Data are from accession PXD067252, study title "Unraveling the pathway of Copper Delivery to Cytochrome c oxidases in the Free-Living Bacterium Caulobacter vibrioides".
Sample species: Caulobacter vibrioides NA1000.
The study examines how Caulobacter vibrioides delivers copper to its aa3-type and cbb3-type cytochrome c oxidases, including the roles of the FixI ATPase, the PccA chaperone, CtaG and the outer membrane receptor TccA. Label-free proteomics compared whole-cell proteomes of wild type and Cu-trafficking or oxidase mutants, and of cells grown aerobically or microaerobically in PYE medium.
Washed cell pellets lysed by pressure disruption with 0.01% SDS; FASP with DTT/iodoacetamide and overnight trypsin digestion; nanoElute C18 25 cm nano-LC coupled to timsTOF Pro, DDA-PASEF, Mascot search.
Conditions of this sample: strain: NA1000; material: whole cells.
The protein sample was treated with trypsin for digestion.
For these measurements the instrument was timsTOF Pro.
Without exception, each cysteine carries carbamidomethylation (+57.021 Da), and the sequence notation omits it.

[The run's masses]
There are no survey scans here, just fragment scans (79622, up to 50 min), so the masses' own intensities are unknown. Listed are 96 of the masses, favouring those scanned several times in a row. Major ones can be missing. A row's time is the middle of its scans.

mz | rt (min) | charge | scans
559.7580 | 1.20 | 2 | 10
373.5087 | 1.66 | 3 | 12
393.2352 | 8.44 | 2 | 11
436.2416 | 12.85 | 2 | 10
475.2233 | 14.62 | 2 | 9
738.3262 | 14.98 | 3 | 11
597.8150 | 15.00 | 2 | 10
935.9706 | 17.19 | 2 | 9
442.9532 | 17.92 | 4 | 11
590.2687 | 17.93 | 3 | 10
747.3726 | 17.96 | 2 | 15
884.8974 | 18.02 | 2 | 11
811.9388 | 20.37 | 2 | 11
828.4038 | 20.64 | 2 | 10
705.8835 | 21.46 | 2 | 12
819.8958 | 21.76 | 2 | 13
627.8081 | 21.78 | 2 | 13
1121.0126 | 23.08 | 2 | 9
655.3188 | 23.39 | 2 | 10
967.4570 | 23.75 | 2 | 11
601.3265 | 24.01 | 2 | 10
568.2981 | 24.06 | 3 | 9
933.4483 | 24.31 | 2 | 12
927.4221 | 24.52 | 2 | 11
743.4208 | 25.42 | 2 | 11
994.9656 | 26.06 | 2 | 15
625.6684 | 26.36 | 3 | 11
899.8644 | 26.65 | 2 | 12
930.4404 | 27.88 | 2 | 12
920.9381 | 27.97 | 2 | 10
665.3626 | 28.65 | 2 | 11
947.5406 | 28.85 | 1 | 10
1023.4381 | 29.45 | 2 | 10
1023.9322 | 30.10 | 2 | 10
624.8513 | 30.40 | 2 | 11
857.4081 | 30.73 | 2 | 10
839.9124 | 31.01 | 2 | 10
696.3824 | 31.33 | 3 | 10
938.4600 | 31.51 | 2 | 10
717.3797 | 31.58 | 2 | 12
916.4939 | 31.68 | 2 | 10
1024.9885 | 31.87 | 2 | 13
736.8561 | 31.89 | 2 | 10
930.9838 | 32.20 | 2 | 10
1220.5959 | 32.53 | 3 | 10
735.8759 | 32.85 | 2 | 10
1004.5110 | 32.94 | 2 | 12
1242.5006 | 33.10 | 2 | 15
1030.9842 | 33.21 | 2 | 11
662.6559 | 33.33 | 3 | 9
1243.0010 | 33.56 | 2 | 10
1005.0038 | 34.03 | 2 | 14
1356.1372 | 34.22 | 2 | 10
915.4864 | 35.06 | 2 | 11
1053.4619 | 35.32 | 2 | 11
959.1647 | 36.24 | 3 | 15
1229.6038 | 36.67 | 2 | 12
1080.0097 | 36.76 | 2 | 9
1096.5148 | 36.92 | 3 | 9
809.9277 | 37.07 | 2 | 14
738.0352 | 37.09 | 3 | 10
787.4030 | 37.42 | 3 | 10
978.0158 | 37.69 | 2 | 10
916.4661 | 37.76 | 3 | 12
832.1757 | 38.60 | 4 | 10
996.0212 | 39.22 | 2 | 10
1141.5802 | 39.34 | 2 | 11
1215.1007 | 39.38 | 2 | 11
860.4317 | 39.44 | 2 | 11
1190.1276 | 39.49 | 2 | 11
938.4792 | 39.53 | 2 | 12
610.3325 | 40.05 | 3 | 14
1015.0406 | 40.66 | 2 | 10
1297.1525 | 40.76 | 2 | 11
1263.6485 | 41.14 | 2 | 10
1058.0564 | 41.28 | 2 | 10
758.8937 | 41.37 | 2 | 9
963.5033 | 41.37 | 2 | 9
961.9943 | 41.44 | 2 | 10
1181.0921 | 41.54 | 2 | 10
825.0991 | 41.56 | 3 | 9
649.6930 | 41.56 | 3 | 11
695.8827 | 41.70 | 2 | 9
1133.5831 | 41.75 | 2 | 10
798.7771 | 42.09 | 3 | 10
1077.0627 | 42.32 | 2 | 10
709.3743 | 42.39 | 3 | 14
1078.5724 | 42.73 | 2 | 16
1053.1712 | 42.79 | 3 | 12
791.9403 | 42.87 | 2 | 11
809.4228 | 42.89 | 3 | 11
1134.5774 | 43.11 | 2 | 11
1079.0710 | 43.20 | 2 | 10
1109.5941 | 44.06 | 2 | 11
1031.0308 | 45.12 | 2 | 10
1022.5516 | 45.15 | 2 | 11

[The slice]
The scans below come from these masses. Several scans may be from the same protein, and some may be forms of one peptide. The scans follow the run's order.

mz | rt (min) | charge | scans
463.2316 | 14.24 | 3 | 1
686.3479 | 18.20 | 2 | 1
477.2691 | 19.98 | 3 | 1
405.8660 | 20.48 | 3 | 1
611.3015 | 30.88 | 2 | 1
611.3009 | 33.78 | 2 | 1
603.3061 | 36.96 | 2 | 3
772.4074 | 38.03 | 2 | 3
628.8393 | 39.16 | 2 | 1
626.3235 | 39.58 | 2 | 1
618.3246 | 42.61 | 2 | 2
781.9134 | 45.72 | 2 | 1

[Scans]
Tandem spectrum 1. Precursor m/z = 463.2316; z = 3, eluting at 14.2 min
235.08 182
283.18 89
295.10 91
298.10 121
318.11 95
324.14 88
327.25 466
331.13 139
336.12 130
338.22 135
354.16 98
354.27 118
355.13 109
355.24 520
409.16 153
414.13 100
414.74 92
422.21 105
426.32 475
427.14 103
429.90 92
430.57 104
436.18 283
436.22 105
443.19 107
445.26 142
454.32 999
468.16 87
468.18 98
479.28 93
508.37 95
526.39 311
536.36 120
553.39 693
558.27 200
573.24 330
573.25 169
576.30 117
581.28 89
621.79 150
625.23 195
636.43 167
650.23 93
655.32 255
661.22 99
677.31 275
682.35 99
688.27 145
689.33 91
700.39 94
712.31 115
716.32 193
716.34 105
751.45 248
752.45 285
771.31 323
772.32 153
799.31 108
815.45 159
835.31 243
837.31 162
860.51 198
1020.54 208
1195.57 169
Ions assigned:
m/z 327.25: a3
m/z 336.12: y5-NH3++
m/z 338.22: b3-NH3
m/z 355.24: b3
m/z 426.32: a4
m/z 427.14: int(HCE)
m/z 436.18: y3
m/z 454.32: b4
m/z 536.36: b5-NH3
m/z 553.39: b5
m/z 573.24: y4
m/z 688.27: y5
m/z 751.45: b7-CH4SO
m/z 771.31: y6-CH4SO
m/z 815.45: b7
m/z 835.31: y6
Peptide: RVVVVM[Oxidation]DHCEK (0.99)
From: Succinyl-CoA:3-ketoacid-coenzyme A transferase subunit B (CCNA_00207, A0A0H3C682)

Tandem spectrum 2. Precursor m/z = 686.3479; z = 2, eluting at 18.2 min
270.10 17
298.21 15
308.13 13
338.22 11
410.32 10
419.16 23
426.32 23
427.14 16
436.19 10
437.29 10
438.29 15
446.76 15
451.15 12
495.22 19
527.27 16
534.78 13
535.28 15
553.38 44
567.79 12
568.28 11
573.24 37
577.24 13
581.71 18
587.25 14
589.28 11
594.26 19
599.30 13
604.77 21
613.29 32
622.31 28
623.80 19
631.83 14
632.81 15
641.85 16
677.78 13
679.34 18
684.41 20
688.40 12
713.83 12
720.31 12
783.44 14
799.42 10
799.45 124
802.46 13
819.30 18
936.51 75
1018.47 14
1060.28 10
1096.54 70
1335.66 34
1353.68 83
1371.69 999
Relative to scan 1, the neutral mass is about 15.99 Da lighter. Recurring here: that scan's b5, y3 and y4. Moved by the same mass: that scan's b7 to 799.45, y6 to 819.30.
Ions assigned:
m/z 298.21: int(VVV)
m/z 338.22: b3-NH3
m/z 419.16: y3-NH3
m/z 427.14: int(HCE)
m/z 436.19: y3
m/z 437.29: b4-NH3
m/z 553.38: b5
m/z 573.24: y4
m/z 613.29: b10++
m/z 684.41: b6
m/z 799.45: b7
m/z 819.30: y6
m/z 936.51: b8
m/z 1096.54: b9
m/z 1371.69: precursor
Peptide: RVVVVMDHCEK (0.99)
From: Succinyl-CoA:3-ketoacid-coenzyme A transferase subunit B (CCNA_00207, A0A0H3C682)

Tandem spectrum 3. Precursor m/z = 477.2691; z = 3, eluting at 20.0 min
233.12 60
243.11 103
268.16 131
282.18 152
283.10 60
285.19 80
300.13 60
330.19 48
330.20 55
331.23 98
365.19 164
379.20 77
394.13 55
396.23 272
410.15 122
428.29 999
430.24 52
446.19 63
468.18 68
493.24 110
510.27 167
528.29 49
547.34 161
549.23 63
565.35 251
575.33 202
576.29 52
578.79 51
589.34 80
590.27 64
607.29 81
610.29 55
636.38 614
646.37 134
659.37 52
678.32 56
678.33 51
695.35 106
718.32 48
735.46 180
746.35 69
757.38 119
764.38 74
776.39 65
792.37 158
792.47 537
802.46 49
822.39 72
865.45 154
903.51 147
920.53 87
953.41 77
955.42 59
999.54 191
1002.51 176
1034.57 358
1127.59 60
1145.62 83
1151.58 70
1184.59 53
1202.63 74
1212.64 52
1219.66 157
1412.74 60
Ions assigned:
m/z 243.11: int(QN)
m/z 268.16: b3
m/z 300.13: int(GQN)
m/z 331.23: y3
m/z 365.19: int(GVAH)
m/z 379.20: b4-NH3
m/z 396.23: b4
m/z 428.29: y4
m/z 493.24: b5-NH3
m/z 510.27: b5
m/z 565.35: y5
m/z 636.38: y6
m/z 678.32: b7-NH3
m/z 695.35: b7
m/z 735.46: y7
m/z 792.47: y8
m/z 865.45: b9
m/z 903.51: y9-NH3
m/z 920.53: y9
m/z 1002.51: b10
m/z 1034.57: y10
m/z 1202.63: y12-NH3
m/z 1212.64: b12
m/z 1219.66: y12
Peptide: PIGQNQGVAHPLAK (0.99)
From: Acyl-CoA dehydrogenase (CCNA_02413, A0A0H3CC12)

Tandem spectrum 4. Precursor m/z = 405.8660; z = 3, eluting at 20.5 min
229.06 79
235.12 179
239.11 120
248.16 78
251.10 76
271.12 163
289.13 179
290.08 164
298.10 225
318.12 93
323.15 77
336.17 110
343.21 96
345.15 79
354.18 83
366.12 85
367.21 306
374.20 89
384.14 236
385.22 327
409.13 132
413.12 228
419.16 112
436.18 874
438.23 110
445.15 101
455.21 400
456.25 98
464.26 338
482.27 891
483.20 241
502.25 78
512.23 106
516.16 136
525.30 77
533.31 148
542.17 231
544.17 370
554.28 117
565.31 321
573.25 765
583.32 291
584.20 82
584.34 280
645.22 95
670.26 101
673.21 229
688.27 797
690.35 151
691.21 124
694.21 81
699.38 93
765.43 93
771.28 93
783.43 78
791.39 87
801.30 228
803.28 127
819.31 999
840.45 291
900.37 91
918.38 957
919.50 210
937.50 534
Relative to scan 2, the neutral mass is about 156.11 Da lighter. The peaks in common include that scan's y3, y4 and y6.
Ions assigned:
m/z 413.12: int(DHC)
m/z 419.16: y3-NH3
m/z 436.18: y3
m/z 483.20: int(VMDH)
m/z 542.17: int(DHCE)
m/z 544.17: int(MDHC)
m/z 573.25: y4
m/z 670.26: y5-H2O
m/z 688.27: y5
m/z 801.30: y6-H2O
m/z 819.31: y6
m/z 900.37: y7-H2O
m/z 918.38: y7
Peptide: VVVVMDHCEK (0.99)
From: Succinyl-CoA:3-ketoacid-coenzyme A transferase subunit B (CCNA_00207, A0A0H3C682)
Probable second peptide in the scan: GQVLCKPGSITPHTK/4 at m/z 406.47, with y3 385.22, y4 482.27, y5 583.32, y7 783.43, y8 840.45, y9 937.50

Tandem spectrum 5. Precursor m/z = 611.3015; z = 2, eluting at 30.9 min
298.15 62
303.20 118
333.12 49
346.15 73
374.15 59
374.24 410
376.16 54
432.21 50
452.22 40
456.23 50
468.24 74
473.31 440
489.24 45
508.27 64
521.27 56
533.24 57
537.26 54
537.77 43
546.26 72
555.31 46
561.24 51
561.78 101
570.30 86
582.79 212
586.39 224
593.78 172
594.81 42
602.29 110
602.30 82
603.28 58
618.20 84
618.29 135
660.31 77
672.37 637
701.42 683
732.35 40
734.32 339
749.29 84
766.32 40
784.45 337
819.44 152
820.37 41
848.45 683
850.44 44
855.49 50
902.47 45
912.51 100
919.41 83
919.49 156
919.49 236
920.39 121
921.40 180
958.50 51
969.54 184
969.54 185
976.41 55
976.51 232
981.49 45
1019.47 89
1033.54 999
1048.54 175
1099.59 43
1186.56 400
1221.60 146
Ions assigned:
m/z 303.20: y3
m/z 333.12: int(GGAM[Oxidation])
m/z 346.15: a5
m/z 374.15: b5
m/z 374.24: y4
m/z 376.16: int(M[Oxidation]DL)
m/z 473.31: y5
m/z 508.27: y11-H2O++
m/z 582.79: y12++
m/z 586.39: y6
m/z 602.30: precursor-H2O++
m/z 618.20: b7-H2O
m/z 701.42: y7
m/z 749.29: b8
m/z 784.45: y8-CH4SO
m/z 848.45: y8
m/z 855.49: y9-CH4SO
m/z 902.47: y9-NH3
m/z 912.51: y10-CH4SO
m/z 919.41: b10
m/z 919.49: y9
m/z 958.50: y10-H2O
m/z 969.54: y11-CH4SO
m/z 976.51: y10
m/z 1033.54: y11
m/z 1221.60: precursor
Peptide: GMGGAM[Oxidation]DLVAGVK (0.99)
From: Succinyl-CoA:3-ketoacid-coenzyme A transferase subunit B (CCNA_00207, A0A0H3C682)

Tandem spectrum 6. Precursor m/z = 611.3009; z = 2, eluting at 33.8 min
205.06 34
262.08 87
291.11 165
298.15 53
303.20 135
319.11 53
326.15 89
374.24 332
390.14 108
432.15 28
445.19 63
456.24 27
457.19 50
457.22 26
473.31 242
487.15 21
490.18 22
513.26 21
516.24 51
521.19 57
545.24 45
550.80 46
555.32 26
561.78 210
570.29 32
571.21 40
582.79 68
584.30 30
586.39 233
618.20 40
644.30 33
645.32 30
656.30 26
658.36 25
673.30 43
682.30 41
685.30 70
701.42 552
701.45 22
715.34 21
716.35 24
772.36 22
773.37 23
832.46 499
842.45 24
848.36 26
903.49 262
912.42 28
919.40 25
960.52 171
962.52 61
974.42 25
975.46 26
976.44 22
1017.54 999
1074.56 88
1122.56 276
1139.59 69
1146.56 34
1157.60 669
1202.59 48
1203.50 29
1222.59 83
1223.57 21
Same precursor as scan 5, but 3 min later. A modification may sit on another residue here, which would move the fragments between the two sites. The peaks in common include that scan's b10, y3, y4, y5, y6, y7 and y12++.
Ions assigned:
m/z 205.06: b2
m/z 262.08: b3
m/z 303.20: y3
m/z 319.11: b4
m/z 326.15: b5-CH4SO
m/z 374.24: y4
m/z 390.14: b5
m/z 457.19: b6-CH4SO
m/z 473.31: y5
m/z 521.19: b6
m/z 582.79: y12++
m/z 586.39: y6
m/z 618.20: b7-H2O
m/z 685.30: b8-CH4SO
m/z 701.42: y7
m/z 832.46: y8
m/z 848.36: b9
m/z 903.49: y9
m/z 912.42: b11-CH4SO
m/z 919.40: b10
m/z 960.52: y10
m/z 1017.54: y11
m/z 1146.56: y12-H2O
Peptide: GM[Oxidation]GGAMDLVAGVK (0.99)
From: Succinyl-CoA:3-ketoacid-coenzyme A transferase subunit B (CCNA_00207, A0A0H3C682)

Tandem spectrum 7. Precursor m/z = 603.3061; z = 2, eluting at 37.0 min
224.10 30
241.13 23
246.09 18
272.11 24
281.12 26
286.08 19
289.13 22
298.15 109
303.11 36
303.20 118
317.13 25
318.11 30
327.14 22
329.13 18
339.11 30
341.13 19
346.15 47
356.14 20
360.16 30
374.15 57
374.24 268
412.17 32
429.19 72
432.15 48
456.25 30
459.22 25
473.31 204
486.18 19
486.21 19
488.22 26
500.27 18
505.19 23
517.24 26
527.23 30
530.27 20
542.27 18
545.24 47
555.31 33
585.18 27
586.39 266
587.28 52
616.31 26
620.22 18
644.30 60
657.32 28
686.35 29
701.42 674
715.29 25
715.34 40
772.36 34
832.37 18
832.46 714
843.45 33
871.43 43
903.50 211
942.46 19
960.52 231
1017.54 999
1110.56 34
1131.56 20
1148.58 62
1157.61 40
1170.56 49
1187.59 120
Against scan 6, the neutral mass is about 15.99 Da lighter. Recurring here: scan 6's y4, y5, y6, y7, y8, y9, y10 and y11. Moved by the same mass: scan 6's b3 to 246.09, b4 to 303.11, b5 to 374.15, b6 to 505.19, b9 to 832.37.
Ions assigned:
m/z 246.09: b3
m/z 303.11: b4
m/z 303.20: y3
m/z 317.13: int(MGGA)
m/z 318.11: int(AMD)
m/z 346.15: a5
m/z 356.14: b5-H2O
m/z 360.16: int(MDL)
m/z 374.15: b5
m/z 374.24: y4
m/z 459.22: int(MDLV)
m/z 473.31: y5
m/z 500.27: y11-H2O++
m/z 505.19: b6
m/z 586.39: y6
m/z 620.22: b7
m/z 701.42: y7
m/z 715.29: b8-H2O
m/z 832.37: b9
m/z 832.46: y8
m/z 903.50: y9
m/z 960.52: y10
m/z 1017.54: y11
m/z 1131.56: y12-NH3
m/z 1148.58: y12
Peptide: GMGGAMDLVAGVK (0.99)
From: Succinyl-CoA:3-ketoacid-coenzyme A transferase subunit B (CCNA_00207, A0A0H3C682)

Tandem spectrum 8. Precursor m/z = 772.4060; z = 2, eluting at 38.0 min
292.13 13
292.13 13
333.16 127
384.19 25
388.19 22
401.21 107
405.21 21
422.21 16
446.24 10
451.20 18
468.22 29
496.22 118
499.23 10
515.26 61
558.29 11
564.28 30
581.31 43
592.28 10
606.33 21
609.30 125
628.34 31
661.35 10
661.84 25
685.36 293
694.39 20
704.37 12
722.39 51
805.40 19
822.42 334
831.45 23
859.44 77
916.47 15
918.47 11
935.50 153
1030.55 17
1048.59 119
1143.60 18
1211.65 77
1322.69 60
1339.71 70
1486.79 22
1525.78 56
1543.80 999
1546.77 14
Ions assigned:
m/z 292.13: int(QY)
m/z 333.16: b3
m/z 384.19: y3-NH3
m/z 401.21: y3
m/z 405.21: int(QYL)
m/z 422.21: int(HGLN)
m/z 468.22: a4
m/z 496.22: b4
m/z 515.26: y4
m/z 581.31: a5
m/z 592.28: b5-NH3
m/z 606.33: y10++
m/z 609.30: b5
m/z 628.34: y5
m/z 661.35: y11-H2O++
m/z 661.84: y11-NH3++
m/z 685.36: y6
m/z 694.39: a6
m/z 704.37: b6-H2O
m/z 722.39: b6
m/z 805.40: y7-NH3
m/z 822.42: y7
m/z 831.45: a7
m/z 859.44: b7
m/z 916.47: b8
m/z 918.47: y8-NH3
m/z 935.50: y8
m/z 1048.59: y9
m/z 1143.60: b10
m/z 1211.65: y10
m/z 1322.69: y11-NH3
m/z 1339.71: y11
m/z 1486.79: y12
m/z 1543.80: precursor
Peptide: GFQYLLHGLNPER (0.99)
From: Acyl-CoA dehydrogenase (CCNA_02413, A0A0H3CC12)

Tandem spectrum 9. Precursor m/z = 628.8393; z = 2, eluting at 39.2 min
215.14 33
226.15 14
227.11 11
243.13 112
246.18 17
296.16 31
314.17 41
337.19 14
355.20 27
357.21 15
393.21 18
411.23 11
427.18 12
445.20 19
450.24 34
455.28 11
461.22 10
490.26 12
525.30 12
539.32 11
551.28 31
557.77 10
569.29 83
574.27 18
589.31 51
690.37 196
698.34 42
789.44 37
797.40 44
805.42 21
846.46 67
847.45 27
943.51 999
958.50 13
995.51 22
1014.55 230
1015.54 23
Ions assigned:
m/z 215.14: a2
m/z 243.13: b2
m/z 246.18: y2
m/z 296.16: b3-H2O
m/z 314.17: b3
m/z 355.20: int(PGVT)
m/z 357.21: y3-H2O
m/z 393.21: b4-H2O
m/z 411.23: b4
m/z 450.24: b5-H2O
m/z 490.26: y4
m/z 569.29: int(PGVTVD)
m/z 589.31: y5
m/z 690.37: y6
m/z 789.44: y7
m/z 846.46: y8
m/z 943.51: y9
m/z 1014.55: y10
Peptide: ELAPGVTVDEVK (0.99)
From: Succinyl-CoA:3-ketoacid-coenzyme A transferase subunit B (CCNA_00207, A0A0H3C682)

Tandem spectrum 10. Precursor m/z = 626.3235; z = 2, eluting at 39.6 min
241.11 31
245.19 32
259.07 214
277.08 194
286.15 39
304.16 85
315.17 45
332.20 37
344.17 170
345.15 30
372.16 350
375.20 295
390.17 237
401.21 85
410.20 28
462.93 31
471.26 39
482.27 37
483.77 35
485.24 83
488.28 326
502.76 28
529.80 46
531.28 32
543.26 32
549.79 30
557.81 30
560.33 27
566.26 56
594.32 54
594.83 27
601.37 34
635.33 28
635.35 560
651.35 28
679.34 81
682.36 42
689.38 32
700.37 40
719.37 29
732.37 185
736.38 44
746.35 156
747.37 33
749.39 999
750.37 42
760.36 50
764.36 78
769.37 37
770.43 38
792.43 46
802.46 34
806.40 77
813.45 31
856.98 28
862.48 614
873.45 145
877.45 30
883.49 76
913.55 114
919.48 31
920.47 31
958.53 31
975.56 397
Ions assigned:
m/z 259.07: b2-H2O
m/z 277.08: b2
m/z 286.15: y2-H2O
m/z 304.16: y2
m/z 372.16: b3-H2O
m/z 375.20: y3
m/z 390.17: b3
m/z 485.24: b4-H2O
m/z 488.28: y4
m/z 635.35: y5
m/z 732.37: y6-NH3
m/z 746.35: b6-H2O
m/z 749.39: y6
m/z 764.36: b6
m/z 813.45: b7-CH4SO
m/z 862.48: y7
m/z 877.45: b7
m/z 958.53: y8-NH3
m/z 975.56: y8
Peptide: EM[Oxidation]ILNFIAER (0.99)
From: Acyl-CoA dehydrogenase (CCNA_02413, A0A0H3CC12)

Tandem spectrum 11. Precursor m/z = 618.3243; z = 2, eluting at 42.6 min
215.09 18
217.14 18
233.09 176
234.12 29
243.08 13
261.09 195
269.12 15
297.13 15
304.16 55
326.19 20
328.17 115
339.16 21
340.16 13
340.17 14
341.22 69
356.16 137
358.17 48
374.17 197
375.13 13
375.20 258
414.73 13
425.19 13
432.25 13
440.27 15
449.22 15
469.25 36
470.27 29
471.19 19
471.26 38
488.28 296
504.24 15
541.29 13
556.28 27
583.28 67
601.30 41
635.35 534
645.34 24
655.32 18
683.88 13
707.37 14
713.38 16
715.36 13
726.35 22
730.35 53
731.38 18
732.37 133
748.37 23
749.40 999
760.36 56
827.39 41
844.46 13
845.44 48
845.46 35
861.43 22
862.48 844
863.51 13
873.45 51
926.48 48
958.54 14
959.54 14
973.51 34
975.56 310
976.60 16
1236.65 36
Compared with scan 10, the neutral mass is about 16.00 Da lighter. The peaks in common include that scan's y2, y3, y4, y5, y6, y7 and y8. Shifted by that mass: that scan's b2 to 261.09, b3 to 374.17, b6 to 748.37.
Ions assigned:
m/z 233.09: a2
m/z 243.08: b2-H2O
m/z 261.09: b2
m/z 304.16: y2
m/z 341.22: int(ILN)
m/z 356.16: b3-H2O
m/z 358.17: y3-NH3
m/z 374.17: b3
m/z 375.20: y3
m/z 469.25: b4-H2O
m/z 470.27: y4-H2O
m/z 471.26: y4-NH3
m/z 488.28: y4
m/z 583.28: b5-H2O
m/z 601.30: b5
m/z 635.35: y5
m/z 730.35: b6-H2O
m/z 731.38: y6-H2O
m/z 732.37: y6-NH3
m/z 748.37: b6
m/z 749.40: y6
m/z 844.46: y7-H2O
m/z 845.46: y7-NH3
m/z 862.48: y7
m/z 958.54: y8-NH3
m/z 959.54: y8-NH3 isotope
m/z 975.56: y8
Peptide: EMILNFIAER (0.99)
From: Acyl-CoA dehydrogenase (CCNA_02413, A0A0H3CC12)

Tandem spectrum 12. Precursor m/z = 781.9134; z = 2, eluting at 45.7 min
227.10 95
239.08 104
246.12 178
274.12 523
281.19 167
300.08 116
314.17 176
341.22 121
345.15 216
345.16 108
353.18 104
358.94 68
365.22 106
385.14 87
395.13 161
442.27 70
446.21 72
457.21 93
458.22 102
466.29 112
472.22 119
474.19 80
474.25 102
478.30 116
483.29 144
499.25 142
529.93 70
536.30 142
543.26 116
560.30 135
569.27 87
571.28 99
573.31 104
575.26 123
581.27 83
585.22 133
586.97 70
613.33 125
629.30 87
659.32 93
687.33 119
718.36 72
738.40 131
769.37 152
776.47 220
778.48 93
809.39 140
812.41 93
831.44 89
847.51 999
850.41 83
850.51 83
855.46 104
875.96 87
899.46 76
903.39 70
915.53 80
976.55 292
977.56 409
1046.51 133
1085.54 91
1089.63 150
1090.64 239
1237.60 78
Ions assigned:
m/z 246.12: a2
m/z 274.12: b2
m/z 341.22: int(NLL)
m/z 345.16: b3
m/z 365.22: y3
m/z 478.30: y4
m/z 569.27: b5-H2O
m/z 738.40: y13++
m/z 776.47: y7
m/z 847.51: y8
m/z 976.55: y9
m/z 1085.54: b10
m/z 1089.63: y10
Peptide: SWAELEAANLLAFK (0.99)
From: Acyl-CoA dehydrogenase (CCNA_02413, A0A0H3CC12)

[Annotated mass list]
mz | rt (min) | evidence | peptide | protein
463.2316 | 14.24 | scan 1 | RVVVVM[Oxidation]DHCEK | Succinyl-CoA:3-ketoacid-coenzyme A transferase subunit B (A0A0H3C682)
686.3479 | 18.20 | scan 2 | RVVVVMDHCEK | Succinyl-CoA:3-ketoacid-coenzyme A transferase subunit B (A0A0H3C682)
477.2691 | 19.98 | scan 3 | PIGQNQGVAHPLAK | Acyl-CoA dehydrogenase (A0A0H3CC12)
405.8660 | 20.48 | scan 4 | VVVVMDHCEK | Succinyl-CoA:3-ketoacid-coenzyme A transferase subunit B (A0A0H3C682)
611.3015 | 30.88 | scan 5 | GMGGAM[Oxidation]DLVAGVK | Succinyl-CoA:3-ketoacid-coenzyme A transferase subunit B (A0A0H3C682)
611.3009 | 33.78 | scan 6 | GM[Oxidation]GGAMDLVAGVK | Succinyl-CoA:3-ketoacid-coenzyme A transferase subunit B (A0A0H3C682)
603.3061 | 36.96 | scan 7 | GMGGAMDLVAGVK | Succinyl-CoA:3-ketoacid-coenzyme A transferase subunit B (A0A0H3C682)
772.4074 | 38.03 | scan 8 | GFQYLLHGLNPER | Acyl-CoA dehydrogenase (A0A0H3CC12)
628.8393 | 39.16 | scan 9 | ELAPGVTVDEVK | Succinyl-CoA:3-ketoacid-coenzyme A transferase subunit B (A0A0H3C682)
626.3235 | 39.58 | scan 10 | EM[Oxidation]ILNFIAER | Acyl-CoA dehydrogenase (A0A0H3CC12)
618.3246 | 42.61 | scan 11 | EMILNFIAER | Acyl-CoA dehydrogenase (A0A0H3CC12)
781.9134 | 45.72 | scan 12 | SWAELEAANLLAFK | Acyl-CoA dehydrogenase (A0A0H3CC12)

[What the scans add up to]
- Scans 1, 2, 4, 5, 6, 7 and 9: 4 peptides of Succinyl-CoA:3-ketoacid-coenzyme A transferase subunit B (CCNA_00207, A0A0H3C682). These scans cover residues 125-148 and 191-202 of its 213 residues.
- Scans 3, 8, 10, 11 and 12: 4 peptides of Acyl-CoA dehydrogenase (CCNA_02413, A0A0H3CC12). These scans cover residues 234-246, 277-304 and 370-379 of its 387 residues.